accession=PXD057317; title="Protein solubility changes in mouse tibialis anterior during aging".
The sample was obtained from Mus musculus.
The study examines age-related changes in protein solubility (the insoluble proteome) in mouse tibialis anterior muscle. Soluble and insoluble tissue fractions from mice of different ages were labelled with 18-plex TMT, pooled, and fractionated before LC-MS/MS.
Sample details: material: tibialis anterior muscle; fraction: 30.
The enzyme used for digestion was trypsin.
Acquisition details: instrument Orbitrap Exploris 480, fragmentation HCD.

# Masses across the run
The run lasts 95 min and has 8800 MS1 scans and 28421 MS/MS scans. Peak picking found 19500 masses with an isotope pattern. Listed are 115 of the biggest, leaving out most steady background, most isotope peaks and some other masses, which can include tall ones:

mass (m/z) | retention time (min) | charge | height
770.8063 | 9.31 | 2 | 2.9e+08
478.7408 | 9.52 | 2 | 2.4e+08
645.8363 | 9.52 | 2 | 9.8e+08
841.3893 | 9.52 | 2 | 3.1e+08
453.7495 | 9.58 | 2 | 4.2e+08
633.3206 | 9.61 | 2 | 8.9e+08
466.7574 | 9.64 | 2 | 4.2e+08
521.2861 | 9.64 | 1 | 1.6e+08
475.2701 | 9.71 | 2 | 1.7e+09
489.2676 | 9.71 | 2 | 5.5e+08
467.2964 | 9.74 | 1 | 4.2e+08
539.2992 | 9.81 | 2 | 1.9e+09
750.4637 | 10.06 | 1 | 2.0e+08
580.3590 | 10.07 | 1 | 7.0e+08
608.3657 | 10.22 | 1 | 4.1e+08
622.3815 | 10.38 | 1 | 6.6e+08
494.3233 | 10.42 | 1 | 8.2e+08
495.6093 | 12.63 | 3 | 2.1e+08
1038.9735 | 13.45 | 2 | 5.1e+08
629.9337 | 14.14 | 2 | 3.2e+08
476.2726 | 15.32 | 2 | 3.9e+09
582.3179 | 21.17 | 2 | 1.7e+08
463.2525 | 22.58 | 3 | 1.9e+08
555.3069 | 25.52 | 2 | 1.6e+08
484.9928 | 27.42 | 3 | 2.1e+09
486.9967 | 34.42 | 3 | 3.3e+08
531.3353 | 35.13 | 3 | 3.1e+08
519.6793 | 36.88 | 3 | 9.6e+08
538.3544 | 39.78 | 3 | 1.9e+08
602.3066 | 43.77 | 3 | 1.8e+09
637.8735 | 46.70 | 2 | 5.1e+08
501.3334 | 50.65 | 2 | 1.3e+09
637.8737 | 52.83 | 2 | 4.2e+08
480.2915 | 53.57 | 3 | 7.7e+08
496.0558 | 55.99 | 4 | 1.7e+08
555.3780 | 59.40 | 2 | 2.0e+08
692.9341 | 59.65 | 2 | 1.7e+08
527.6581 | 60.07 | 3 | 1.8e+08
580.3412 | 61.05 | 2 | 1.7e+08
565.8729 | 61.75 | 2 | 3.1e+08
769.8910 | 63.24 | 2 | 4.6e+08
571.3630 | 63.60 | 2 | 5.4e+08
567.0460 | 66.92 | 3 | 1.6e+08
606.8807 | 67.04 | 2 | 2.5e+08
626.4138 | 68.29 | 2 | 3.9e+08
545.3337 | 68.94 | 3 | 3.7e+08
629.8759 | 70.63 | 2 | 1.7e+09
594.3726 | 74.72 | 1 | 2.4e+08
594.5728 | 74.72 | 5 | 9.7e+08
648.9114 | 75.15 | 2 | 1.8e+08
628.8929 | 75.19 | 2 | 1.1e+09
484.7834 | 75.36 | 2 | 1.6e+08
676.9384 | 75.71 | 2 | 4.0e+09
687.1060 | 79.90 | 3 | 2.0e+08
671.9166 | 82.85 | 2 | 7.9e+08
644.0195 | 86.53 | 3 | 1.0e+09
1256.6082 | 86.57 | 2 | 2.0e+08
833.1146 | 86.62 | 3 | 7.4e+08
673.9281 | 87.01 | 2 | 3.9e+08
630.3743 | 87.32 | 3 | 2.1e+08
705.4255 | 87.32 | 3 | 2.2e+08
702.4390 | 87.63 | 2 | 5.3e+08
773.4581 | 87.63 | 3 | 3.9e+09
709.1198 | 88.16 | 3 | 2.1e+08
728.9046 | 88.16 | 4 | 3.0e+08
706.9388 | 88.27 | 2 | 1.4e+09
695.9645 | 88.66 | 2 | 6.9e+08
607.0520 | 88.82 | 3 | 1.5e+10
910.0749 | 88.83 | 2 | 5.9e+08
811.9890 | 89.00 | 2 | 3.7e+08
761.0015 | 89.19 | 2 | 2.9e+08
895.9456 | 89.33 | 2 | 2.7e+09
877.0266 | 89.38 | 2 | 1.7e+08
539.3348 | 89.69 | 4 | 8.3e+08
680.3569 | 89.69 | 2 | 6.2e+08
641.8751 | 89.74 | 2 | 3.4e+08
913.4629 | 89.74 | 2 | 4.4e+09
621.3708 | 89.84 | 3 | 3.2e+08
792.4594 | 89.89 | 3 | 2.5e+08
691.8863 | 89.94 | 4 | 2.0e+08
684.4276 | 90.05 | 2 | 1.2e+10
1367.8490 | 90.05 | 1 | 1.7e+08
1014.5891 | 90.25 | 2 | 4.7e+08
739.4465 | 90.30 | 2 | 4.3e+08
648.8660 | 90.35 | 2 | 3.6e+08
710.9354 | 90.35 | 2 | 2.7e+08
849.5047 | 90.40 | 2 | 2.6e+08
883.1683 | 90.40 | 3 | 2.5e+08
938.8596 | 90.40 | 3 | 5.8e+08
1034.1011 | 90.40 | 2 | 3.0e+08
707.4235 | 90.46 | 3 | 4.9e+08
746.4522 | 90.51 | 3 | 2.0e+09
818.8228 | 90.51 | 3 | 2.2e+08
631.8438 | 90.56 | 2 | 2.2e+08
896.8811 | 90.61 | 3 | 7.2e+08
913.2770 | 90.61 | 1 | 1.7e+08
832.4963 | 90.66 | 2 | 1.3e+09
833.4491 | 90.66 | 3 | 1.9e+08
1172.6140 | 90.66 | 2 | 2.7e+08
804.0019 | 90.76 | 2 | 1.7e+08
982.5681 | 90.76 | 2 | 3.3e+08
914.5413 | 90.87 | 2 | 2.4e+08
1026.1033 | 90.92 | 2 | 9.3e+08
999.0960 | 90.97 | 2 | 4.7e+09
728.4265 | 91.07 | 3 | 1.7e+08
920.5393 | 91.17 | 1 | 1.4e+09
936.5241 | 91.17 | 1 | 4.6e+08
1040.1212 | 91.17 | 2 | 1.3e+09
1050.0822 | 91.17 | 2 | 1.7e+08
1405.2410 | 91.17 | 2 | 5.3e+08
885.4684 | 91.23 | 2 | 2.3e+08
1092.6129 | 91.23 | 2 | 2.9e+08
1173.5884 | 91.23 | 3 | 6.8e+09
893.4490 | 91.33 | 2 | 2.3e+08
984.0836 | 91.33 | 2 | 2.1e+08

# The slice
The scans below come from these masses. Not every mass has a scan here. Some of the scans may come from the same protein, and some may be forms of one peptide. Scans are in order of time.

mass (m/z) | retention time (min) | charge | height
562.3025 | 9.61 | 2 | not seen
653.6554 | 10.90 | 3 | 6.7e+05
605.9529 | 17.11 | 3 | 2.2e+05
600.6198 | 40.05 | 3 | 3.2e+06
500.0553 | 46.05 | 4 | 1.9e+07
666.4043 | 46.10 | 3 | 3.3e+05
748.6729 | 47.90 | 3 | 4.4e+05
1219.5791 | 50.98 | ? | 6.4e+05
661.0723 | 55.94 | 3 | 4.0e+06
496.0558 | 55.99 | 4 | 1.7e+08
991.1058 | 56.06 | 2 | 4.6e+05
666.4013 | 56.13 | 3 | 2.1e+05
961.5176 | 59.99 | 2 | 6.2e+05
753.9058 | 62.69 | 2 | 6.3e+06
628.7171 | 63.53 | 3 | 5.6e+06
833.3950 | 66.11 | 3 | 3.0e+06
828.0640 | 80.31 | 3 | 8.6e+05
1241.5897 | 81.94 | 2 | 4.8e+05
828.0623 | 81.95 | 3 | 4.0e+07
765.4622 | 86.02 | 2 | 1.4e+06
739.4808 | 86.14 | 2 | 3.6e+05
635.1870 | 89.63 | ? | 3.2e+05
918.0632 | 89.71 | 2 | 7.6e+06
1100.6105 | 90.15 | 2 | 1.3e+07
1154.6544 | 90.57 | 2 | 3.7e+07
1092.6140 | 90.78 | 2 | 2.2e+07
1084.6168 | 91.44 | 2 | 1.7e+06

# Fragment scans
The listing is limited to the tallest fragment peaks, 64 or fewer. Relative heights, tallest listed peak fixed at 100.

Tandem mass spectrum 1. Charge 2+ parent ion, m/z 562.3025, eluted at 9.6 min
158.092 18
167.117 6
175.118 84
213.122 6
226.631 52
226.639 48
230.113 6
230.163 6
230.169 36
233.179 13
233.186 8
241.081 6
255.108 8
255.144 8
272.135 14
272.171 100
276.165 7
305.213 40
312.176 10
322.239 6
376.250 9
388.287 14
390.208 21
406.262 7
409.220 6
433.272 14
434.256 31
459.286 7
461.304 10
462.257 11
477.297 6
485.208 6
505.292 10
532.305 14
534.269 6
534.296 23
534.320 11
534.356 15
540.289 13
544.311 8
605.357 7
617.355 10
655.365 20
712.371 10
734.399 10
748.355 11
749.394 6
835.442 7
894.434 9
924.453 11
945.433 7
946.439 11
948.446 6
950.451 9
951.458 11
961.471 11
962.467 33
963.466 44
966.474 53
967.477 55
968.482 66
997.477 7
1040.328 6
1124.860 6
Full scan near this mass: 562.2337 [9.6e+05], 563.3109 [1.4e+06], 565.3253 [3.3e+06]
Candidate peptides: {"[+304.2071]-ATQETNR": "70%"}
Source protein: N-lysine methyltransferase KMT5A (Kmt5a, Q2YDW7) (or a close relative), if the peptide is right
What each peak is:
* 175.118 = y(1)
* 305.213 = tag ion
* 390.208 = y(3)
* 158.092 = y(1)-NH3
* 272.135 = y(2)-NH3
* 748.355 = y(6)
* 734.399 = b(4)
* 376.250 = b(1)
* 459.286 = b(2)-H2O
* 605.357 = b(3)
* 835.442 = b(5)
* 477.297 = b(2)

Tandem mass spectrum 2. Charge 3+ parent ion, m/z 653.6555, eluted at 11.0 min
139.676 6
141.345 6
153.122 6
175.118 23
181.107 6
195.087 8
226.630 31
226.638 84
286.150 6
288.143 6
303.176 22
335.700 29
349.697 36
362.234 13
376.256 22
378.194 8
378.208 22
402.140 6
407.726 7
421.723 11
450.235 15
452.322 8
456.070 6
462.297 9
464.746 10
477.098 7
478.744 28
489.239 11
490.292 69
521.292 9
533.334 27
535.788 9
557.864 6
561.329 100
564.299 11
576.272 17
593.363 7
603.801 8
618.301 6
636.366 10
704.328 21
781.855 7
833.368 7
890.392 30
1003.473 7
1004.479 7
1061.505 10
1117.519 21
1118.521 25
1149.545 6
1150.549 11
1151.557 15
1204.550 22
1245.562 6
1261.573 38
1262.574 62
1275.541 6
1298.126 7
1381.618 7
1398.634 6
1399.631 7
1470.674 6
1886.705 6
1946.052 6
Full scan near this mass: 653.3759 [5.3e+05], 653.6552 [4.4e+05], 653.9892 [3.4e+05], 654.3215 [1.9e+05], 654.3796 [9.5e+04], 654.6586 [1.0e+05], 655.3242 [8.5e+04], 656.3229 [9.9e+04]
Candidate peptides: {"[+304.2071]-GQAHGSGGLGEQSGEQR": "99%"}
Source protein: N-terminal amino-acid N(alpha)-acetyltransferase NatA (Naa10, Q8R2U5)
What each peak is:
* 561.329 = b(3)
* 490.292 = b(2)
* 1261.573 = y(13)
* 349.697 = b(4)++
* 890.392 = y(8)
* 478.744 = b(8)++
* 533.334 = a(3)
* 1118.521 = y(11) isotope
* 175.118 = y(1)
* 378.208 = b(5)++
* 1204.550 = y(12)
* 303.176 = y(2)
* 704.328 = y(6)
* 1117.519 = y(11)
* 576.272 = y(5)
* 450.235 = b(7)++
* 362.234 = b(1)
* 489.239 = y(4)
* 421.723 = b(6)++
* 462.297 = a(2)
* 195.087 = internal-HG
* 1399.631 = y(14) isotope
* 1004.479 = y(9) isotope
* 833.368 = y(7)
* 1003.473 = y(9)
* 286.150 = y(2)-NH3
* 1398.634 = y(14)

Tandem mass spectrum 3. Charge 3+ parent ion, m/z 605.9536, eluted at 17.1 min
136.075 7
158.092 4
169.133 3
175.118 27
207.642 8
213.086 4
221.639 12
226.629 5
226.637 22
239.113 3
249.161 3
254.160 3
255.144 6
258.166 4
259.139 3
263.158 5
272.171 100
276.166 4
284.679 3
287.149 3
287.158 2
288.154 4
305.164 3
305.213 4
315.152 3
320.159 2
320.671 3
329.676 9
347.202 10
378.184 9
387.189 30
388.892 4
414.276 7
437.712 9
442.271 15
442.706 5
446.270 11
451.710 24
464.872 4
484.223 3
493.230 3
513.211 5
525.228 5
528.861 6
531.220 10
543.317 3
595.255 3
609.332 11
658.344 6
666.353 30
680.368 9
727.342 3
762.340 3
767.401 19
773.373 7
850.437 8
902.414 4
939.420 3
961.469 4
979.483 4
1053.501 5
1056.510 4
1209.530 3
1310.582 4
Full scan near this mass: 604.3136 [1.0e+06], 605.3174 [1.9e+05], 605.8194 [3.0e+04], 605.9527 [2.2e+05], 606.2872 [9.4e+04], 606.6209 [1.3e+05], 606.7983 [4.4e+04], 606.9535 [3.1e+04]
Candidate peptides: {"[+304.2071]-HTDDEM[+15.9949]TGYVATR": "99%"}
Source protein: Mitogen-activated protein kinase 14 (Mapk14, P47811)
What each peak is:
* 387.189 = b(4)++
* 666.353 = y(6)
* 175.118 = y(1)
* 451.710 = b(5)++
* 767.401 = y(7)
* 442.271 = b(1)
* 221.639 = b(1)++
* 446.270 = y(4)
* 609.332 = y(5)
* 347.202 = y(3)
* 378.184 = b(4)-H2O++
* 329.676 = b(3)++
* 850.437 = y(8)-CH4SO
* 773.373 = b(4)
* 136.075 = Imm-Y
* 414.276 = a(1)
* 658.344 = b(3)
* 525.228 = b(6)++
* 442.706 = b(5)-H2O++
* 263.158 = b(2)-H2O++
* 902.414 = b(5)
* 305.213 = tag ion
* 276.166 = y(2)
* 1310.582 = y(12)-CH4SO
* 979.483 = y(9)-CH4SO
* 158.092 = y(1)-NH3
* 259.139 = y(2)-NH3
* 320.671 = b(3)-H2O++
* 543.317 = b(2)
* 595.255 = b(8)-H2O++
* 1209.530 = y(11)-CH4SO
* 320.159 = internal-GYV

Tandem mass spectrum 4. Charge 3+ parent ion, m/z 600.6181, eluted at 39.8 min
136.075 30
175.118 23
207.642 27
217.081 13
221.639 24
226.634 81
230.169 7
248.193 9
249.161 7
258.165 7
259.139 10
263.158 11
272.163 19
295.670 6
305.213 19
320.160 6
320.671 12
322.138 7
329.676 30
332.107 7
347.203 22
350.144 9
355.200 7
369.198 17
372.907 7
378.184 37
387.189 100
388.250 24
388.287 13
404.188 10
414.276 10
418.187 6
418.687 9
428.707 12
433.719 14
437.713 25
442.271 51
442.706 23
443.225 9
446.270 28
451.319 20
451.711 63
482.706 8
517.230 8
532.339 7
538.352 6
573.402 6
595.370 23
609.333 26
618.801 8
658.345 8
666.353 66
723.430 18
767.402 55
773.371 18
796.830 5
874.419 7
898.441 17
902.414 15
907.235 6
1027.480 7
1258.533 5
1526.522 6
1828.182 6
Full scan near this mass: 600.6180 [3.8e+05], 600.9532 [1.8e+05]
Against scan 3, the neutral mass is about 16.01 Da lighter. The peaks in common include scan 3's b(5), b(5)++, y(1), y(3), y(4), y(5), y(6) and y(7). Moved by the same mass, divided by the ion's charge: scan 3's b(6)++ to 517.230.
Candidate peptides: {"[+304.2071]-HTDDEMTGYVATR": "90%"}
Source protein: Mitogen-activated protein kinase 14 (Mapk14, P47811)
What each peak is:
* 387.189 = b(4)++
* 666.353 = y(6)
* 451.711 = b(5)++
* 767.402 = y(7)
* 442.271 = b(1)
* 378.184 = b(4)-H2O++
* 329.676 = b(3)++
* 136.075 = Imm-Y
* 446.270 = y(4)
* 609.333 = y(5)
* 221.639 = b(1)++
* 175.118 = y(1)
* 442.706 = b(5)-H2O++
* 347.203 = y(3)
* 272.163 = b(2)++
* 305.213 = tag ion
* 773.371 = b(4)
* 898.441 = y(8)
* 902.414 = b(5)
* 217.081 = internal-TD
* 320.671 = b(3)-H2O++
* 263.158 = b(2)-H2O++
* 414.276 = a(1)
* 259.139 = y(2)-NH3
* 517.230 = b(6)++
* 658.345 = b(3)
* 322.138 = internal-TGY
* 1027.480 = y(9)
* 332.107 = internal-TDD
* 874.419 = a(5)
* 320.160 = internal-GYV

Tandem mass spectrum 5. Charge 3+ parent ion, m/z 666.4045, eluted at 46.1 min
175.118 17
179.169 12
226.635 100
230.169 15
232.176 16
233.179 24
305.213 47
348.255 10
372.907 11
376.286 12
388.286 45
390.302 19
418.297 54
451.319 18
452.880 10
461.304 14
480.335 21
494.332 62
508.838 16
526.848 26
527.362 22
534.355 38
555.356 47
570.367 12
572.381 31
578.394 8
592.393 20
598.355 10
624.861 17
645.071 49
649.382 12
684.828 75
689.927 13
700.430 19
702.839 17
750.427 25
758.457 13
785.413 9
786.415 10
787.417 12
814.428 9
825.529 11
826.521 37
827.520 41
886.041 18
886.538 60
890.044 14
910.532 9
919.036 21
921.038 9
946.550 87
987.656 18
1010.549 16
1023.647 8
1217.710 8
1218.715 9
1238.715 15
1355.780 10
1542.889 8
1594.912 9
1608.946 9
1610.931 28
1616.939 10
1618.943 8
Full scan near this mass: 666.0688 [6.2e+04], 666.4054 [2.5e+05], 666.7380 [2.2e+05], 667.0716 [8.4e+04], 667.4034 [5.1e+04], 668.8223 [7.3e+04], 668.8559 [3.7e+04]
Candidate peptides: {"[+304.2071]-LHK[+304.2071]PVTDM[+15.9949]K[+304.2071]": "99%"}
Source protein: Nebulin (Neb, A0A571BF58)
What each peak is:
* 946.550 = y(6)-CH4SO
* 494.332 = b(3)++
* 418.297 = b(1)
* 645.071 = precursor-CH4SO+++
* 555.356 = b(2)
* 305.213 = tag ion
* 534.355 = y(2)-CH4SO
* 750.427 = y(4)-CH4SO
* 527.362 = a(2)
* 592.393 = b(5)++
* 390.302 = a(1)
* 700.430 = b(7)++
* 987.656 = b(3)
* 451.319 = y(1)
* 1010.549 = y(6)
* 649.382 = y(3)-CH4SO
* 598.355 = y(2)
* 814.428 = y(4)

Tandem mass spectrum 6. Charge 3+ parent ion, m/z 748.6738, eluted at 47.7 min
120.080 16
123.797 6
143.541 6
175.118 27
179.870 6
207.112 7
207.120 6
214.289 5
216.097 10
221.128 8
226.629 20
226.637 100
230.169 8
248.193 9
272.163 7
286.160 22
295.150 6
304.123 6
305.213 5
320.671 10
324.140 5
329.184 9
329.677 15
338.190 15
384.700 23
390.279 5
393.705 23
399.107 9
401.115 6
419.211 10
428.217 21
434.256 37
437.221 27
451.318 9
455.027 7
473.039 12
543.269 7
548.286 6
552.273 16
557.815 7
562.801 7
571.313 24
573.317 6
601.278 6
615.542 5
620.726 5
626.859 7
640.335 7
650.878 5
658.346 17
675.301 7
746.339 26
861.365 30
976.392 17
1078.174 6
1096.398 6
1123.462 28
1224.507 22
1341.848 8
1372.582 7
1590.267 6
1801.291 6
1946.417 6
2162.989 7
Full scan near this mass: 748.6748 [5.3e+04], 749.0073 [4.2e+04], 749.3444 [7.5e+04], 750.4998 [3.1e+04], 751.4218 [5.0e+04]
Candidate peptides: {"[+304.2071]-EHSQSFTFDDAQQEDR": "99%"}
Source protein: Chaperone Ric-8A (Ric8a, Q3TIR3)
What each peak is:
* 434.256 = b(1)
* 861.365 = y(7)
* 1123.462 = y(9)
* 437.221 = b(5)++
* 175.118 = y(1)
* 746.339 = y(6)
* 571.313 = b(2)
* 393.705 = b(4)++
* 384.700 = b(4)-H2O++
* 286.160 = b(2)++
* 1224.507 = y(10)
* 428.217 = b(5)-H2O++
* 976.392 = y(8)
* 658.346 = b(3)
* 552.273 = b(7)-H2O++
* 120.080 = Imm-F
* 329.677 = b(3)++
* 216.097 = internal-SQ
* 320.671 = b(3)-H2O++
* 675.301 = y(5)
* 640.335 = b(3)-H2O
* 305.213 = tag ion

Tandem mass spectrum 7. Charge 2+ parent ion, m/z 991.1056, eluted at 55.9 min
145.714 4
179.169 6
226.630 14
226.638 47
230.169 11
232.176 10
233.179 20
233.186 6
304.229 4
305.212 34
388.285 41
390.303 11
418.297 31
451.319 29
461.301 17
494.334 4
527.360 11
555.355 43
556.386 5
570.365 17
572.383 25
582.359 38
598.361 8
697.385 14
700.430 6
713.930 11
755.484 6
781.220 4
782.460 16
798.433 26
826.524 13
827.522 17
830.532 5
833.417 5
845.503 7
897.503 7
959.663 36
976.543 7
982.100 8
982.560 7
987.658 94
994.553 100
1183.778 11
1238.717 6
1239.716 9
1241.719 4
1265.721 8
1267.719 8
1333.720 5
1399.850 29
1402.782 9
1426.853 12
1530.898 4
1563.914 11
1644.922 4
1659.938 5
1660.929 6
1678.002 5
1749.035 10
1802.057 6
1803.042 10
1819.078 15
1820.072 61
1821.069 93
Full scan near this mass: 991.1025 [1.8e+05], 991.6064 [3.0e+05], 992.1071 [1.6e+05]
Relative to scan 5, this peptide measures about 16.00 Da lighter. Recurring here: that scan's b(1), b(2), b(3), b(7)++ and y(1). Shifted by that mass: that scan's y(2) to 582.359, y(4) to 798.433, y(6) to 994.553.
Candidate peptides: {"[+304.2071]-LHK[+304.2071]PVTDMK[+304.2071]": "99%"}
Source protein: Nebulin (Neb, A0A571BF58)
What each peak is:
* 994.553 = y(6)
* 987.658 = b(3)
* 555.355 = b(2)
* 582.359 = y(2)
* 959.663 = a(3)
* 305.212 = tag ion
* 418.297 = b(1)
* 451.319 = y(1)
* 1399.850 = b(7)
* 798.433 = y(4)
* 570.365 = internal-HK[+304.2071]
* 782.460 = y(8)++
* 697.385 = y(3)
* 1426.853 = y(7)
* 527.360 = a(2)
* 1183.778 = b(5)
* 390.303 = a(1)
* 713.930 = y(7)++
* 1563.914 = y(8)
* 982.100 = precursor-H2O++
* 897.503 = y(5)
* 976.543 = y(6)-H2O
* 700.430 = b(7)++
* 1530.898 = b(8)

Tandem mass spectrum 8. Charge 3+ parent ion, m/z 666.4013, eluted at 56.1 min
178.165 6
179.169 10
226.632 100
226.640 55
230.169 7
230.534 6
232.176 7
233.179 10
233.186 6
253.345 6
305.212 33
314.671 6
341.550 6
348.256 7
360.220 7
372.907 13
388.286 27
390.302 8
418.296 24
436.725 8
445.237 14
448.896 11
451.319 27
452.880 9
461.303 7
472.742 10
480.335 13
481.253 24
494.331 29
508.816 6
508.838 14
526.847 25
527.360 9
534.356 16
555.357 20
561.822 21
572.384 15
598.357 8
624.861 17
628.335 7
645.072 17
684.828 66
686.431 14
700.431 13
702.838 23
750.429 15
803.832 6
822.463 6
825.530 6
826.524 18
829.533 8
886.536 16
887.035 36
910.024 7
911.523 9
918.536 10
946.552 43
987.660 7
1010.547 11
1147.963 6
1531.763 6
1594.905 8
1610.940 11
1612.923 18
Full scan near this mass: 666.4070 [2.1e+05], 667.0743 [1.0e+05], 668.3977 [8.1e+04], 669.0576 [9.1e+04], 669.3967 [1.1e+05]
Same precursor as scan 5, but 10 min later. Shared peaks include scan 5's b(1), b(2), b(3), b(3)++, b(7)++, y(1), y(2) and y(6).
Candidate peptides: {"[+304.2071]-LHK[+304.2071]PVTDM[+15.9949]K[+304.2071]": "95%"}
Source protein: Nebulin (Neb, A0A571BF58)
What each peak is:
* 946.552 = y(6)-CH4SO
* 305.212 = tag ion
* 494.331 = b(3)++
* 451.319 = y(1)
* 418.296 = b(1)
* 555.357 = b(2)
* 645.072 = precursor-CH4SO+++
* 534.356 = y(2)-CH4SO
* 750.429 = y(4)-CH4SO
* 700.431 = b(7)++
* 1010.547 = y(6)
* 527.360 = a(2)
* 390.302 = a(1)
* 598.357 = y(2)
* 987.660 = b(3)

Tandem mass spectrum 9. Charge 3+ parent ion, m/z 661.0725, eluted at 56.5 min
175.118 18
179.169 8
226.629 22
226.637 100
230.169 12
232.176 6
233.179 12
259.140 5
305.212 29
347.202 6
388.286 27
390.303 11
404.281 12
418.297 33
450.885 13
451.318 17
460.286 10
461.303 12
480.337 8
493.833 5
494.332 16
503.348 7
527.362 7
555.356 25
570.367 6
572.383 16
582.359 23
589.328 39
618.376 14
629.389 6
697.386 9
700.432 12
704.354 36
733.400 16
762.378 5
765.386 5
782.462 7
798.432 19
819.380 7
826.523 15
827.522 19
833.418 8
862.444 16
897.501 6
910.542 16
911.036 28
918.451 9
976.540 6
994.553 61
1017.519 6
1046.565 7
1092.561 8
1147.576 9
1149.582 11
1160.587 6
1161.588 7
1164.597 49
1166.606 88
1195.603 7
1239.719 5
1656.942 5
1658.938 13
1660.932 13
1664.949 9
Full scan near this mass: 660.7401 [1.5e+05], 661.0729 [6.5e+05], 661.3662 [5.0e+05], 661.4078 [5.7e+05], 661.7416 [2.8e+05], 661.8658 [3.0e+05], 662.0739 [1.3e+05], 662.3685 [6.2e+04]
The same neutral mass as scan 7, in a different charge state. Shared peaks include that scan's b(7)++, y(1), y(2), y(3), y(4), y(5), y(6) and y(8)++.
Candidate peptides: {"[+304.2071]-LHK[+304.2071]PVTDMK[+304.2071]": "99%"}
Source protein: Nebulin (Neb, A0A571BF58)
What each peak is:
* 994.553 = y(6)
* 418.297 = b(1)
* 305.212 = tag ion
* 555.356 = b(2)
* 582.359 = y(2)
* 798.432 = y(4)
* 451.318 = y(1)
* 494.332 = b(3)++
* 700.432 = b(7)++
* 390.303 = a(1)
* 697.386 = y(3)
* 527.362 = a(2)
* 782.462 = y(8)++
* 897.501 = y(5)
* 976.540 = y(6)-H2O

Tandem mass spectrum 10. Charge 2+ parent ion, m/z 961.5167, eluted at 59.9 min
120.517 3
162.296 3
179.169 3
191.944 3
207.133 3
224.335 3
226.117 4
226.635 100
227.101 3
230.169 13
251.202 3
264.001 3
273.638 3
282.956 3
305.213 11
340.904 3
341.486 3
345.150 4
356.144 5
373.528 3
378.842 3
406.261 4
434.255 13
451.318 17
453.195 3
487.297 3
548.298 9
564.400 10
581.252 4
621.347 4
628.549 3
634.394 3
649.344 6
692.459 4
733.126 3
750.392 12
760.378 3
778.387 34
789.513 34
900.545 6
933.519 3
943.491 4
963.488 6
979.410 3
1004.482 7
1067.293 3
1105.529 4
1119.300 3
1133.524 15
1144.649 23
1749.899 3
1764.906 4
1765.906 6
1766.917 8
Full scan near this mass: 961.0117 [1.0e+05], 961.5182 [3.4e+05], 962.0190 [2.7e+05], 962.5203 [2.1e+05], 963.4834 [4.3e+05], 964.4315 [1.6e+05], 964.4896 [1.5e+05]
Candidate peptides: {"[+304.2071]-ENTEPEEPQLK[+304.2071]": "99%"}
Source protein: Isoform 3 of Fibroblast growth factor 13 (Fgf13, P70377-3) (or a close relative)
What each peak is:
* 778.387 = b(4)
* 789.513 = y(4)
* 1144.649 = y(7)
* 451.318 = y(1)
* 1133.524 = b(7)
* 434.255 = b(1)
* 750.392 = a(4)
* 305.213 = tag ion
* 564.400 = y(2)
* 548.298 = b(2)
* 1004.482 = b(6)
* 649.344 = b(3)
* 900.545 = y(5)-H2O
* 356.144 = internal-EPE
* 621.347 = a(3)
* 406.261 = a(1)
* 1105.529 = a(7)
* 692.459 = y(3)
* 226.117 = internal-PQ
* 581.252 = internal-PEEPQ
* 760.378 = b(4)-H2O
* 453.195 = internal-PEEP
* 227.101 = internal-EP

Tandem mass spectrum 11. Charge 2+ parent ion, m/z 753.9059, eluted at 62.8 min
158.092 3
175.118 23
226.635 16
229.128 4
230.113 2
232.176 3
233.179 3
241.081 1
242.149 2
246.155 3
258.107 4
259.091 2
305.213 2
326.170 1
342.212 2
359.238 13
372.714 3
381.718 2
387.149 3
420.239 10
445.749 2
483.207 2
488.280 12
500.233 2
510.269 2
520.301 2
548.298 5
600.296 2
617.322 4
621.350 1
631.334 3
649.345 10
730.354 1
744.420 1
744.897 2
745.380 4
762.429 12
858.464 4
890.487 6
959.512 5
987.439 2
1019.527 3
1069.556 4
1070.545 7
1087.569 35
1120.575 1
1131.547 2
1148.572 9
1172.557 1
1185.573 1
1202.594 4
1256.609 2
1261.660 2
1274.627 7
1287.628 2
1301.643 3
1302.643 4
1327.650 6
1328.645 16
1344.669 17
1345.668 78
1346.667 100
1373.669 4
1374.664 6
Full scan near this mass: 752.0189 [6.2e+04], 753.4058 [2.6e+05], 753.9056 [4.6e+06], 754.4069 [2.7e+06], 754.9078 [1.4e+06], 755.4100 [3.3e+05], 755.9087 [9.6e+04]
Candidate peptides: {"[+304.2071]-DQTLQEELAR": "99%"}
Source protein: Alpha-actinin-3 (Actn3, O88990)
What each peak is:
* 1087.569 = y(9)
* 175.118 = y(1)
* 359.238 = y(3)
* 488.280 = y(4)
* 762.429 = b(4)
* 420.239 = b(1)
* 649.345 = b(3)
* 1148.572 = b(7)
* 1070.545 = y(9)-NH3
* 890.487 = b(5)
* 959.512 = y(8)
* 548.298 = b(2)
* 1069.556 = y(9)-H2O
* 745.380 = y(6)
* 858.464 = y(7)
* 229.128 = y(2)-NH3
* 617.322 = y(5)
* 1019.527 = b(6)
* 158.092 = y(1)-NH3
* 631.334 = b(3)-H2O
* 387.149 = internal-QEE
* 246.155 = y(2)
* 744.897 = precursor-H2O++
* 342.212 = y(3)-NH3
* 1261.660 = b(8)
* 1131.547 = b(7)-NH3
* 305.213 = tag ion
* 600.296 = y(5)-NH3
* 520.301 = a(2)
* 500.233 = internal-LQEE
* 1120.575 = a(7)
* 621.350 = a(3)
* 744.420 = b(4)-H2O

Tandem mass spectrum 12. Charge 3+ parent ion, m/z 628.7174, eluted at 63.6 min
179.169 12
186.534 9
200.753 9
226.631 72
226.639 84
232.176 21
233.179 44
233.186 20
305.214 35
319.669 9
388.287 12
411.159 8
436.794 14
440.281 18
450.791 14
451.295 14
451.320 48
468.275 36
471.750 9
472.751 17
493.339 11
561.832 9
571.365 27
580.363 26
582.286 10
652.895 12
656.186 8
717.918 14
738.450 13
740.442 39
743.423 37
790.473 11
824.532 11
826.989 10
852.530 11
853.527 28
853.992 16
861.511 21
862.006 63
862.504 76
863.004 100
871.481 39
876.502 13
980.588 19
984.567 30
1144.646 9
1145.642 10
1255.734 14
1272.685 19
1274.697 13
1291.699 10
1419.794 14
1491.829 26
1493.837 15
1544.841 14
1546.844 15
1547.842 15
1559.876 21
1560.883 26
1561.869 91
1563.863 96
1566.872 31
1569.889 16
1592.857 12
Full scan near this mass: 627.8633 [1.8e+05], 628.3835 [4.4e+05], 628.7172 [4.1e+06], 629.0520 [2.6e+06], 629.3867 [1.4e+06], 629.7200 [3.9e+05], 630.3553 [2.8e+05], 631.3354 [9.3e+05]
Candidate peptides: {"[+304.2071]-YK[+304.2071]IQYEK[+304.2071]": "99%"}
Source protein: Nebulin (Neb, A0A571BF58)
What each peak is:
* 451.320 = y(1)
* 871.481 = y(4)
* 743.423 = y(3)
* 468.275 = b(1)
* 305.214 = tag ion
* 984.567 = y(5)
* 571.365 = b(4)++
* 580.363 = y(2)
* 440.281 = a(1)
* 451.295 = b(2)++ isotope
* 450.791 = b(2)++
* 652.895 = b(5)++

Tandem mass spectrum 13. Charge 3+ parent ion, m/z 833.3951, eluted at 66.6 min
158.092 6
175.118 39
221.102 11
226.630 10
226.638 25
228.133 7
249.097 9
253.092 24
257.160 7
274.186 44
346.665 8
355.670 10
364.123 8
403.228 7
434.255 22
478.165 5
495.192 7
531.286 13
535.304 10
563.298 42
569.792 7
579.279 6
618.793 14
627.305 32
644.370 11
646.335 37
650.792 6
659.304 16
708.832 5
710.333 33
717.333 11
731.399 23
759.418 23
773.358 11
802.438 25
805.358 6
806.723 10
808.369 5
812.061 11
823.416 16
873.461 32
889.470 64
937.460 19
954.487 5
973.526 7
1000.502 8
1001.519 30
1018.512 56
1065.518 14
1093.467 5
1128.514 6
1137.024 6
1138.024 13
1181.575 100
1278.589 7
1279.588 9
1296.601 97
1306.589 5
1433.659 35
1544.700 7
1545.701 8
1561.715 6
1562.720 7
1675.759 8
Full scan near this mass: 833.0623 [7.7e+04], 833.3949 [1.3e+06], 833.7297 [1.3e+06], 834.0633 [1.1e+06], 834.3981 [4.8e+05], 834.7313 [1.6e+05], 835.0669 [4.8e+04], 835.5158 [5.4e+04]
Candidate peptides: {"[+304.2071]-EEM[+15.9949]LNQHDYESASLQEVR": "99%"}
Source protein: Alpha-actinin-3 (Actn3, O88990)
What each peak is:
* 1181.575 = y(10)
* 1296.601 = y(11)
* 889.470 = y(8)
* 1018.512 = y(9)
* 274.186 = y(2)
* 563.298 = b(2)
* 175.118 = y(1)
* 646.335 = b(3)-CH4SO
* 1433.659 = y(12)
* 710.333 = b(3)
* 873.461 = b(5)-CH4SO
* 1001.519 = b(6)-CH4SO
* 802.438 = y(7)
* 253.092 = internal-HD
* 731.399 = y(6)
* 759.418 = b(4)-CH4SO
* 434.255 = b(1)
* 937.460 = b(5)
* 823.416 = b(4)
* 659.304 = b(8)++
* 1065.518 = b(6)
* 531.286 = y(4)
* 717.333 = y(12)++
* 644.370 = y(5)
* 812.061 = precursor-CH4SO+++
* 535.304 = a(2)
* 1279.588 = y(11)-H2O isotope
* 1545.701 = b(10)-CH4SO
* 1000.502 = y(9)-H2O
* 1675.759 = y(14)
* 1562.720 = y(13) isotope
* 495.192 = internal-NQHD
* 1278.589 = y(11)-H2O
* 403.228 = y(3)
* 1544.700 = y(13)-NH3
* 257.160 = y(2)-NH3
* 228.133 = internal-LN
* 158.092 = y(1)-NH3
* 805.358 = b(10)++
* 1561.715 = y(13)
* 650.792 = b(8)-NH3++

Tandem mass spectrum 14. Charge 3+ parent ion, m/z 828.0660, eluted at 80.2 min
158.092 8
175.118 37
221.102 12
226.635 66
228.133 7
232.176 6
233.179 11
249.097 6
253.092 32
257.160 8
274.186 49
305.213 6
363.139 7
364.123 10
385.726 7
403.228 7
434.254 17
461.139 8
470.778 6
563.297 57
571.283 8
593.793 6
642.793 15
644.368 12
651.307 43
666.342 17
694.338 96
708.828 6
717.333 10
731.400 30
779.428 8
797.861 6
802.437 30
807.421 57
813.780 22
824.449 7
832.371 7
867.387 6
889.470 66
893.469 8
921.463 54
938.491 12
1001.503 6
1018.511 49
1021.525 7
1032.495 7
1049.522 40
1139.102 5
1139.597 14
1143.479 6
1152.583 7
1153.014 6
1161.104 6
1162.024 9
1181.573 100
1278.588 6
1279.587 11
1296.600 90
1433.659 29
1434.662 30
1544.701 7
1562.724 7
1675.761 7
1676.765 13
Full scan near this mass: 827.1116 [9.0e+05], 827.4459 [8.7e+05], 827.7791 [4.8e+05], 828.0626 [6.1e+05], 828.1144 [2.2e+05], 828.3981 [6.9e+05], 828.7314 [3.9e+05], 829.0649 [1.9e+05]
Compared with scan 13, the neutral mass is about 15.99 Da lighter. Recurring here: scan 13's y(7), y(8), y(9), y(10), y(11), y(12), y(12)++ and y(14). Shifted by that mass, divided by the ion's charge: scan 13's b(3) to 694.338, b(4) to 807.421, b(5) to 921.463, b(6) to 1049.522, b(8)++ to 651.307.
Candidate peptides: {"[+304.2071]-EEMLNQHDYESASLQEVR": "99%"}
Source protein: Alpha-actinin-3 (Actn3, O88990)
What each peak is:
* 1181.573 = y(10)
* 694.338 = b(3)
* 1296.600 = y(11)
* 889.470 = y(8)
* 563.297 = b(2)
* 807.421 = b(4)
* 921.463 = b(5)
* 274.186 = y(2)
* 1018.511 = y(9)
* 651.307 = b(8)++
* 1049.522 = b(6)
* 175.118 = y(1)
* 253.092 = internal-HD
* 1434.662 = y(12) isotope
* 731.400 = y(6)
* 802.437 = y(7)
* 1433.659 = y(12)
* 666.342 = a(3)
* 434.254 = b(1)
* 642.793 = b(8)-NH3++
* 1676.765 = y(14) isotope
* 644.368 = y(5)
* 717.333 = y(12)++
* 893.469 = a(5)
* 779.428 = a(4)
* 257.160 = y(2)-NH3
* 158.092 = y(1)-NH3
* 1675.761 = y(14)
* 1544.701 = y(13)-NH3
* 228.133 = internal-LN
* 403.228 = y(3)
* 1032.495 = b(6)-NH3
* 1021.525 = a(6)
* 305.213 = tag ion
* 1278.588 = y(11)-H2O
* 867.387 = b(12)-H2O++
* 593.793 = b(7)++

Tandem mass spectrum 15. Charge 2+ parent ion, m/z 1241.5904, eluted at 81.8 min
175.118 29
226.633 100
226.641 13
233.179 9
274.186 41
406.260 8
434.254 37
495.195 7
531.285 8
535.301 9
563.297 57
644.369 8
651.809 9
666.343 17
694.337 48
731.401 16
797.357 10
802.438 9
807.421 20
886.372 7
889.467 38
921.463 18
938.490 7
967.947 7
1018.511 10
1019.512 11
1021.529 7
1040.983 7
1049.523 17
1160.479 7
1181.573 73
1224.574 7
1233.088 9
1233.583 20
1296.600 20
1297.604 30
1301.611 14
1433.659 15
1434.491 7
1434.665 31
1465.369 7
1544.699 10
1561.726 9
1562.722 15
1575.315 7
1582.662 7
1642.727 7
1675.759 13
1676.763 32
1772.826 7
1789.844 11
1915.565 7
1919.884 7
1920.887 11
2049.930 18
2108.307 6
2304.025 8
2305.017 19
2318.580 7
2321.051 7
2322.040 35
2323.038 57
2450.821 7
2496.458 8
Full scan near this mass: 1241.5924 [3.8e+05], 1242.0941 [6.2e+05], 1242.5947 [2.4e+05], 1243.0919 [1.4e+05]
The same neutral mass as scan 14, in a different charge state, but 2 min later. The peaks in common include scan 14's y(6), y(7), y(8), y(9), y(10), y(11), y(12) and y(14).
Candidate peptides: {"[+304.2071]-EEMLNQHDYESASLQEVR": "99%"}
Source protein: Alpha-actinin-3 (Actn3, O88990)
What each peak is:
* 1181.573 = y(10)
* 563.297 = b(2)
* 694.337 = b(3)
* 274.186 = y(2)
* 889.467 = y(8)
* 434.254 = b(1)
* 1297.604 = y(11) isotope
* 175.118 = y(1)
* 1296.600 = y(11)
* 807.421 = b(4)
* 1233.583 = precursor-NH3++ isotope
* 921.463 = b(5)
* 1049.523 = b(6)
* 666.343 = a(3)
* 731.401 = y(6)
* 1562.722 = y(13) isotope
* 1433.659 = y(12)
* 1301.611 = b(8)
* 1675.759 = y(14)
* 1019.512 = y(9) isotope
* 1920.887 = y(16) isotope
* 1018.511 = y(9)
* 1544.699 = y(13)-NH3
* 797.357 = b(10)++
* 1233.088 = precursor-NH3++
* 1561.726 = y(13)
* 535.301 = a(2)
* 802.438 = y(7)
* 531.285 = y(4)
* 406.260 = a(1)
* 644.369 = y(5)
* 1021.529 = a(6)
* 1919.884 = y(16)
* 495.195 = internal-NQHD

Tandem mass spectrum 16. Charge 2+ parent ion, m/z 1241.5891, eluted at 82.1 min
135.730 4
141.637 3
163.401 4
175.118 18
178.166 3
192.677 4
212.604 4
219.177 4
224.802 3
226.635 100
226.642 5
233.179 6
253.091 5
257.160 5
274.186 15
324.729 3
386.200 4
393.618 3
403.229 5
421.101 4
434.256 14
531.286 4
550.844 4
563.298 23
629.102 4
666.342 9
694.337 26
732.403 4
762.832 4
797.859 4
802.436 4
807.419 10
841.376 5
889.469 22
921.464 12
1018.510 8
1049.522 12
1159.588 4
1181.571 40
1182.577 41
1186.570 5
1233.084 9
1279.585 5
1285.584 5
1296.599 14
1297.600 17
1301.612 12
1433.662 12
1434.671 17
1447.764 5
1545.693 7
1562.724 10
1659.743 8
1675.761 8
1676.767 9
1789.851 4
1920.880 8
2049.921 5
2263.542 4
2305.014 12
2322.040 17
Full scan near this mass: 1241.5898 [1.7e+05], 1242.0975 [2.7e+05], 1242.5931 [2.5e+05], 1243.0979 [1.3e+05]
Same precursor as scan 15 and at about the same time. Shared peaks include scan 15's y(4), y(7), y(8), y(9), y(10), y(11), y(12) and y(14).
Candidate peptides: {"[+304.2071]-EEMLNQHDYESASLQEVR": "99%"}
Source protein: Alpha-actinin-3 (Actn3, O88990)
What each peak is:
* 1182.577 = y(10) isotope
* 1181.571 = y(10)
* 694.337 = b(3)
* 563.298 = b(2)
* 889.469 = y(8)
* 175.118 = y(1)
* 1297.600 = y(11) isotope
* 1434.671 = y(12) isotope
* 274.186 = y(2)
* 1296.599 = y(11)
* 434.256 = b(1)
* 921.464 = b(5)
* 1433.662 = y(12)
* 1301.612 = b(8)
* 1049.522 = b(6)
* 807.419 = b(4)
* 1233.084 = precursor-NH3++
* 666.342 = a(3)
* 1676.767 = y(14) isotope
* 1018.510 = y(9)
* 1675.761 = y(14)
* 253.091 = internal-HD
* 1186.570 = b(7)
* 1279.585 = y(11)-NH3
* 403.229 = y(3)
* 257.160 = y(2)-NH3
* 802.436 = y(7)
* 531.286 = y(4)
* 386.200 = y(3)-NH3

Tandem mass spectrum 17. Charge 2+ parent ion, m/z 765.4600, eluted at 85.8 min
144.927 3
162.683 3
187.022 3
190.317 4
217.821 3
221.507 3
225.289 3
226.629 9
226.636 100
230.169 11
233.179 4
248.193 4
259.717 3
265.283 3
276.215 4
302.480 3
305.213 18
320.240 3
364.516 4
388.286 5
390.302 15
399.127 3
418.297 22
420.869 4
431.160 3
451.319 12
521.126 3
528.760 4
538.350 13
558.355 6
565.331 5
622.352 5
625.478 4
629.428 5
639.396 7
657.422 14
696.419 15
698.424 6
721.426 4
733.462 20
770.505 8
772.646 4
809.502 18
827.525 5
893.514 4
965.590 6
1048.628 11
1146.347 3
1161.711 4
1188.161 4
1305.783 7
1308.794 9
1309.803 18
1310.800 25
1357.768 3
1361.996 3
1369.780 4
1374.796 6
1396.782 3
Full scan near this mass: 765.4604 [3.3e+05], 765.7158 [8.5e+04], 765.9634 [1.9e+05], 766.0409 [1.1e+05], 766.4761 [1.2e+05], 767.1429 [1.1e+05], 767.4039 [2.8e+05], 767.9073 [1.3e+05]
Candidate peptides: {"[+304.2071]-LM[+15.9949]GVLGTSK[+304.2071]": "99%"}
Source protein: Phosphorylase b kinase regulatory subunit alpha, skeletal muscle isoform (Phka1, P18826)
What each peak is:
* 418.297 = b(1)
* 733.462 = precursor-CH4SO++
* 809.502 = y(5)
* 305.213 = tag ion
* 390.302 = a(1)
* 696.419 = y(4)
* 657.422 = b(4)-CH4SO
* 538.350 = y(2)
* 451.319 = y(1)
* 1048.628 = y(8)-CH4SO
* 770.505 = b(5)-CH4SO
* 639.396 = y(3)
* 558.355 = b(3)-CH4SO
* 965.590 = y(7)
* 622.352 = b(3)
* 827.525 = b(6)-CH4SO
* 565.331 = b(2)
* 721.426 = b(4)

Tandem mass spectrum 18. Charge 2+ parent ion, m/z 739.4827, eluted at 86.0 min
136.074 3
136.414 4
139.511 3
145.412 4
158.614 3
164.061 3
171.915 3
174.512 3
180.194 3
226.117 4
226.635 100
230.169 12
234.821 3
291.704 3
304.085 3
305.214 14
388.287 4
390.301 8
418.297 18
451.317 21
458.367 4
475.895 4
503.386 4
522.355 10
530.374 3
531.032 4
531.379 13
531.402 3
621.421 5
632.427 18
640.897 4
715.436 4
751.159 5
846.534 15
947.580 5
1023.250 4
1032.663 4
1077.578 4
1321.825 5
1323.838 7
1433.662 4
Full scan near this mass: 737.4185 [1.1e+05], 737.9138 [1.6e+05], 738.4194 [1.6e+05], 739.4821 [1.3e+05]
Candidate peptides: {"[+304.2071]-LITPQVAK[+304.2071]": "90%"}
Source protein: Protein PAT1 homolog 1 (Patl1, Q3TC46)
What each peak is:
* 451.317 = y(1)
* 632.427 = b(3)
* 418.297 = b(1)
* 846.534 = y(5)
* 305.214 = tag ion
* 531.379 = b(2)
* 522.355 = y(2)
* 390.301 = a(1)
* 947.580 = y(6)
* 621.421 = y(3)
* 503.386 = a(2)

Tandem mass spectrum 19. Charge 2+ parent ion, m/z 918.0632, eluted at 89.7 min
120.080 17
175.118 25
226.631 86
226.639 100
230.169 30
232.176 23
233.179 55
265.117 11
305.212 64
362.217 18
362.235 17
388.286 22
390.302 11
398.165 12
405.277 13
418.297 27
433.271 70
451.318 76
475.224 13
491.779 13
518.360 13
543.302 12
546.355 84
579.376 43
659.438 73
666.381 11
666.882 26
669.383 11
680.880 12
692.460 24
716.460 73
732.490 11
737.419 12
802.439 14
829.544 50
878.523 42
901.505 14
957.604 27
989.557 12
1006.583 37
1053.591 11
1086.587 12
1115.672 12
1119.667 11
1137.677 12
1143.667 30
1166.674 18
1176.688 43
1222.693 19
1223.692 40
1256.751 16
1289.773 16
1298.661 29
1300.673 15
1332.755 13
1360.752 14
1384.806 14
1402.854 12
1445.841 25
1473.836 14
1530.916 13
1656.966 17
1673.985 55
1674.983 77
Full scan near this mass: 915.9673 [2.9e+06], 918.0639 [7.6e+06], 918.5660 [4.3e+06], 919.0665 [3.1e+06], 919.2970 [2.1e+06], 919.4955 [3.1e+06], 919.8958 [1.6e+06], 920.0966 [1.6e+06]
Candidate peptides: {"[+304.2071]-GAILGIQGEIQK[+304.2071]": "99%"}
Source protein: Alpha-actinin-3 (Actn3, O88990)
What each peak is:
* 546.355 = b(3)
* 451.318 = y(1)
* 716.460 = b(5)
* 659.438 = b(4)
* 433.271 = b(2)
* 305.212 = tag ion
* 829.544 = b(6)
* 1176.688 = y(8)
* 579.376 = y(2)
* 878.523 = y(5)
* 1006.583 = y(6)
* 1143.667 = b(9)
* 957.604 = b(7)
* 692.460 = y(3)
* 362.235 = b(1)
* 1289.773 = y(9)
* 1256.751 = b(10)
* 1384.806 = b(11)
* 518.360 = a(3)
* 405.277 = a(2)
* 1402.854 = y(10)
* 1115.672 = a(9)
* 989.557 = y(6)-NH3
* 1119.667 = y(7)

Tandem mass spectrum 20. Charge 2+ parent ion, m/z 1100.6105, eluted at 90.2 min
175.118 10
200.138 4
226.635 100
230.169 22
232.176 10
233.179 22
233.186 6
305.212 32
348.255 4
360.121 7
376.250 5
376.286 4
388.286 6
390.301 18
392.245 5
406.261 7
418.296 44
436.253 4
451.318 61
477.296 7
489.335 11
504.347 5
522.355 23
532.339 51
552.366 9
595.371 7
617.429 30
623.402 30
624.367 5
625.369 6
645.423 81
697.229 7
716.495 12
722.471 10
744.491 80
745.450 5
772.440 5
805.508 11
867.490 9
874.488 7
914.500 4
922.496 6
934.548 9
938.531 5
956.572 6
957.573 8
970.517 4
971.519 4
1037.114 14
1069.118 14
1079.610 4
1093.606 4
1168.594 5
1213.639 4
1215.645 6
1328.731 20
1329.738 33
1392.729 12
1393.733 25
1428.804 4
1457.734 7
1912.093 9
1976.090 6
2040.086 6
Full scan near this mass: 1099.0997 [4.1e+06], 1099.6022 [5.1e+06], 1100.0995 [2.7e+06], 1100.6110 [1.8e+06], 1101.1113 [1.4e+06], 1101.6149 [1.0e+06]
Candidate peptides: {"[+304.2071]-INIVPDM[+15.9949]VEM[+15.9949]VTAK[+304.2071]": "99%"}
Source protein: Nebulin (Neb, A0A571BF58)
What each peak is:
* 645.423 = b(3)
* 744.491 = b(4)
* 451.318 = y(1)
* 532.339 = b(2)
* 418.296 = b(1)
* 305.212 = tag ion
* 623.402 = y(3)
* 617.429 = a(3)
* 522.355 = y(2)
* 390.301 = a(1)
* 716.495 = a(4)
* 1392.729 = y(10)-CH4SO
* 805.508 = y(5)-CH4SO
* 722.471 = y(4)
* 934.548 = y(6)-CH4SO
* 360.121 = internal-PDM[+15.9949]
* 956.572 = b(6)
* 504.347 = a(2)
* 1079.610 = y(7)-H2O

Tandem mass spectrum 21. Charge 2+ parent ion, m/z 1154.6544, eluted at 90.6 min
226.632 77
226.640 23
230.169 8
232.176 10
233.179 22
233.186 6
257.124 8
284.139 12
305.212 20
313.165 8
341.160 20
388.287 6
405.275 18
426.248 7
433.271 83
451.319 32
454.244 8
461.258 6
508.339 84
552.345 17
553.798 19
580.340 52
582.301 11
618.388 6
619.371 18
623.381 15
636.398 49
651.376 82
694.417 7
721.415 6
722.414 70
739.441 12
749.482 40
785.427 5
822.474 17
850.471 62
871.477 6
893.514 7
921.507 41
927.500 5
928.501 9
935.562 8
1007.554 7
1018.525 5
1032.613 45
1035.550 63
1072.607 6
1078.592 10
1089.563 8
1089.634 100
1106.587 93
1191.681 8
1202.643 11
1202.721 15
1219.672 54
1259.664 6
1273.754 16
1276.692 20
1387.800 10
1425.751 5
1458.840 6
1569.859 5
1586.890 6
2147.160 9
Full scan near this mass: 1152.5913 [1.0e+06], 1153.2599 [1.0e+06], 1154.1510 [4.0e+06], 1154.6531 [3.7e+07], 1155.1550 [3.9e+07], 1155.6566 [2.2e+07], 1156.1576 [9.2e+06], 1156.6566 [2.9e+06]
Candidate peptides: {"[+304.2071]-QFAAQANAIGPWIQGK[+304.2071]": "99%"}
Source protein: Alpha-actinin-3 (Actn3, O88990)
What each peak is:
* 1089.634 = y(7)
* 1106.587 = b(8)
* 508.339 = y(2)
* 433.271 = b(1)
* 651.376 = b(3)
* 722.414 = b(4)
* 1035.550 = b(7)
* 850.471 = b(5)
* 1219.672 = b(9)
* 580.340 = b(2)
* 636.398 = y(3)
* 1032.613 = y(6)
* 921.507 = b(6)
* 749.482 = y(4)
* 451.319 = y(1)
* 305.212 = tag ion
* 1276.692 = b(10)
* 341.160 = internal-GPW
* 619.371 = y(3)-NH3
* 405.275 = a(1)
* 822.474 = a(5)
* 552.345 = a(2)
* 1273.754 = y(9)
* 1202.721 = y(8)
* 623.381 = a(3)
* 284.139 = internal-PW
* 1202.643 = b(9)-NH3
* 582.301 = internal-PWIQG
* 1387.800 = y(10)
* 1078.592 = a(8)
* 935.562 = y(5)
* 454.244 = internal-IGPW
* 1191.681 = a(9)
* 257.124 = internal-ANA
* 1089.563 = b(8)-NH3
* 694.417 = a(4)
* 893.514 = a(6)
* 1007.554 = a(7)
* 1586.890 = y(12)
* 1458.840 = y(11)
* 1072.607 = y(7)-NH3
* 618.388 = y(3)-H2O
* 1259.664 = b(10)-NH3
* 1018.525 = b(7)-NH3
* 1569.859 = y(12)-NH3

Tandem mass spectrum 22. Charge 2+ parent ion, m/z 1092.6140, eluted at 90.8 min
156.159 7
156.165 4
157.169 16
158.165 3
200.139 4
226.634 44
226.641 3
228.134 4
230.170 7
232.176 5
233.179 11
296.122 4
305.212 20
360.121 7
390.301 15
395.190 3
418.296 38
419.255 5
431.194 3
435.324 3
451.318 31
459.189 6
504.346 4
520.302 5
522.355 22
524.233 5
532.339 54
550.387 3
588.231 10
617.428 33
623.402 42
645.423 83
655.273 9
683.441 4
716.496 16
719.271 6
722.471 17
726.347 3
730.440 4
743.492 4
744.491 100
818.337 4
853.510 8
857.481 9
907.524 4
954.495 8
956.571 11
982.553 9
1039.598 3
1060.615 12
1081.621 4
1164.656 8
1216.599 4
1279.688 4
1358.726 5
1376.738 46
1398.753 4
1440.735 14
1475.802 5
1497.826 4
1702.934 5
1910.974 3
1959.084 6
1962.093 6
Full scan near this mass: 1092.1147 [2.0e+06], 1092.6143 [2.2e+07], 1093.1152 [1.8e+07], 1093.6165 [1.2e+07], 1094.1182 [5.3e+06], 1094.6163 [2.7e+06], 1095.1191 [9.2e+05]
Relative to scan 20, the neutral mass is about 15.99 Da lighter. Recurring here: that scan's b(2), b(3), b(4), b(6), y(1), y(2), y(3) and y(4).
Candidate peptides: {"[+304.2071]-INIVPDM[+15.9949]VEMVTAK[+304.2071]": "99%"}
Source protein: Nebulin (Neb, A0A571BF58)
What each peak is:
* 744.491 = b(4)
* 645.423 = b(3)
* 532.339 = b(2)
* 1376.738 = y(10)-CH4SO
* 623.402 = y(3)
* 418.296 = b(1)
* 617.428 = a(3)
* 451.318 = y(1)
* 522.355 = y(2)
* 305.212 = tag ion
* 722.471 = y(4)
* 716.496 = a(4)
* 390.301 = a(1)
* 1440.735 = y(10)
* 1060.615 = precursor-CH4SO++
* 956.571 = b(6)
* 588.231 = internal-PDM[+15.9949]VE
* 982.553 = y(6)
* 1164.656 = y(8)-CH4SO
* 853.510 = y(5)
* 360.121 = internal-PDM[+15.9949]
* 719.271 = internal-PDM[+15.9949]VEM
* 459.189 = internal-VPDM[+15.9949]
* 1475.802 = y(11)-CH4SO
* 1702.934 = y(13)-CH4SO
* 1081.621 = y(7)
* 1398.753 = b(10)-CH4SO
* 504.346 = a(2)
* 228.134 = internal-NI
* 1497.826 = b(11)-CH4SO
* 1279.688 = y(9)-CH4SO
* 200.139 = internal-NI-CO

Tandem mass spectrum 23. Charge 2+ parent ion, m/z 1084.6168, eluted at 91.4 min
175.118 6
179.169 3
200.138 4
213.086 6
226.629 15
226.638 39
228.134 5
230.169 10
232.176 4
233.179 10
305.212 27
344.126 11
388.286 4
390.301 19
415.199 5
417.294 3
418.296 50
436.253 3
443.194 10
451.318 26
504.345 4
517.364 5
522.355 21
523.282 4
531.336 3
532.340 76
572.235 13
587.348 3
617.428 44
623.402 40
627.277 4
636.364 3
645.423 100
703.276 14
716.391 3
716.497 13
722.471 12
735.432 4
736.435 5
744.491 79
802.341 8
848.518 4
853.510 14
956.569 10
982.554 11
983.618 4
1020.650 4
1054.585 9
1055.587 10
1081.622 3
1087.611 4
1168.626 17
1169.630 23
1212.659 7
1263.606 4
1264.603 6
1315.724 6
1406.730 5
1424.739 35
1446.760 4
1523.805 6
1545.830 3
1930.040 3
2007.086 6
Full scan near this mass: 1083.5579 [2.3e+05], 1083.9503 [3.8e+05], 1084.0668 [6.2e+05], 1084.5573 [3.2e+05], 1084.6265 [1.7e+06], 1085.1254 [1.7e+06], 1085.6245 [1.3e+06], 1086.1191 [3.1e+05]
Against scan 22, this peptide measures about 15.99 Da lighter. The peaks in common include that scan's b(6), y(1), y(2), y(3), y(4), y(5), y(6) and y(7). Shifted by that mass: that scan's y(10) to 1424.739.
Candidate peptides: {"[+304.2071]-INIVPDMVEMVTAK[+304.2071]": "99%"}
Source protein: Nebulin (Neb, A0A571BF58)
What each peak is:
* 645.423 = b(3)
* 744.491 = b(4)
* 532.340 = b(2)
* 418.296 = b(1)
* 617.428 = a(3)
* 623.402 = y(3)
* 1424.739 = y(10)
* 305.212 = tag ion
* 451.318 = y(1)
* 522.355 = y(2)
* 390.301 = a(1)
* 853.510 = y(5)
* 703.276 = internal-PDMVEM
* 572.235 = internal-PDMVE
* 716.497 = a(4)
* 722.471 = y(4)
* 982.554 = y(6)
* 344.126 = internal-PDM
* 443.194 = internal-VPDM
* 956.569 = b(6)
* 1212.659 = y(8)
* 1523.805 = y(11)
* 213.086 = internal-PD
* 1315.724 = b(9)
* 1406.730 = y(10)-H2O
* 228.134 = internal-NI
* 1087.611 = b(7)
* 1446.760 = b(10)
* 504.345 = a(2)
* 200.138 = internal-NI-CO
* 1545.830 = b(11)
* 1081.622 = y(7)

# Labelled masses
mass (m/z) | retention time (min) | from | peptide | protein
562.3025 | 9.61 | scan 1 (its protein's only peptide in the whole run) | [+304.2071]-ATQETNR (uncertain) | Kmt5a (or a close relative), if the peptide is right (rests on one peptide)
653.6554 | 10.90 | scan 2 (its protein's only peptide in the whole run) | [+304.2071]-GQAHGSGGLGEQSGEQR | Naa10 (rests on one peptide)
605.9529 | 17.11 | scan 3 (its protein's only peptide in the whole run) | [+304.2071]-HTDDEM[+15.9949]TGYVATR | Mapk14 (rests on one peptide)
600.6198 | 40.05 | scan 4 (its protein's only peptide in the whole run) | [+304.2071]-HTDDEMTGYVATR | Mapk14 (rests on one peptide)
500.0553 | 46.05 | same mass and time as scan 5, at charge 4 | [+304.2071]-LHK[+304.2071]PVTDM[+15.9949]K[+304.2071] | Neb
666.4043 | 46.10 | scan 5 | [+304.2071]-LHK[+304.2071]PVTDM[+15.9949]K[+304.2071] | Neb
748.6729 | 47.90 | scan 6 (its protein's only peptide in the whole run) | [+304.2071]-EHSQSFTFDDAQQEDR | Ric8a (rests on one peptide)
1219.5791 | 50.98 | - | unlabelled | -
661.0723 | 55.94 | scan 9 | [+304.2071]-LHK[+304.2071]PVTDMK[+304.2071] | Neb
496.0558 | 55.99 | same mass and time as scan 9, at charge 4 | [+304.2071]-LHK[+304.2071]PVTDMK[+304.2071] | Neb
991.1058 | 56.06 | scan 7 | [+304.2071]-LHK[+304.2071]PVTDMK[+304.2071] | Neb
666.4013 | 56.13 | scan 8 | [+304.2071]-LHK[+304.2071]PVTDM[+15.9949]K[+304.2071] | Neb
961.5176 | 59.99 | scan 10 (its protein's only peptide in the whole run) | [+304.2071]-ENTEPEEPQLK[+304.2071] | Fgf13 (or a close relative) (rests on one peptide)
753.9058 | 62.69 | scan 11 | [+304.2071]-DQTLQEELAR | Actn3
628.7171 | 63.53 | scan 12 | [+304.2071]-YK[+304.2071]IQYEK[+304.2071] | Neb
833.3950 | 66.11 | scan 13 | [+304.2071]-EEM[+15.9949]LNQHDYESASLQEVR | Actn3
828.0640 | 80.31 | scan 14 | [+304.2071]-EEMLNQHDYESASLQEVR | Actn3
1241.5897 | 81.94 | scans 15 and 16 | [+304.2071]-EEMLNQHDYESASLQEVR | Actn3
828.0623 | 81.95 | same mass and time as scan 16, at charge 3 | [+304.2071]-EEMLNQHDYESASLQEVR | Actn3
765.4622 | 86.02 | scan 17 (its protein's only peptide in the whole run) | [+304.2071]-LM[+15.9949]GVLGTSK[+304.2071] | Phka1 (rests on one peptide)
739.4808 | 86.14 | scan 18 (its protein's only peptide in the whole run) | [+304.2071]-LITPQVAK[+304.2071] | Patl1 (rests on one peptide)
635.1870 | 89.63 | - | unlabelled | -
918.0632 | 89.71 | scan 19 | [+304.2071]-GAILGIQGEIQK[+304.2071] | Actn3
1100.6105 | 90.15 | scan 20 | [+304.2071]-INIVPDM[+15.9949]VEM[+15.9949]VTAK[+304.2071] | Neb
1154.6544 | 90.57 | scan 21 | [+304.2071]-QFAAQANAIGPWIQGK[+304.2071] | Actn3
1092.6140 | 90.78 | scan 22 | [+304.2071]-INIVPDM[+15.9949]VEMVTAK[+304.2071] | Neb
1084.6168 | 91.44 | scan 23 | [+304.2071]-INIVPDMVEMVTAK[+304.2071] | Neb

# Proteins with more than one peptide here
- Scans 5, 7, 8, 9, 12, 20, 22 and 23: 3 peptides of Nebulin (Neb, A0A571BF58). These scans cover residues 5513-5526, 5955-5961 and 6598-6606 of its 7523 residues.
- Scans 11, 13, 14, 15, 16, 19 and 21: 4 peptides of Alpha-actinin-3 (Actn3, O88990). These scans cover residues 427-444, 579-590, 628-637 and 647-662 of its 900 residues.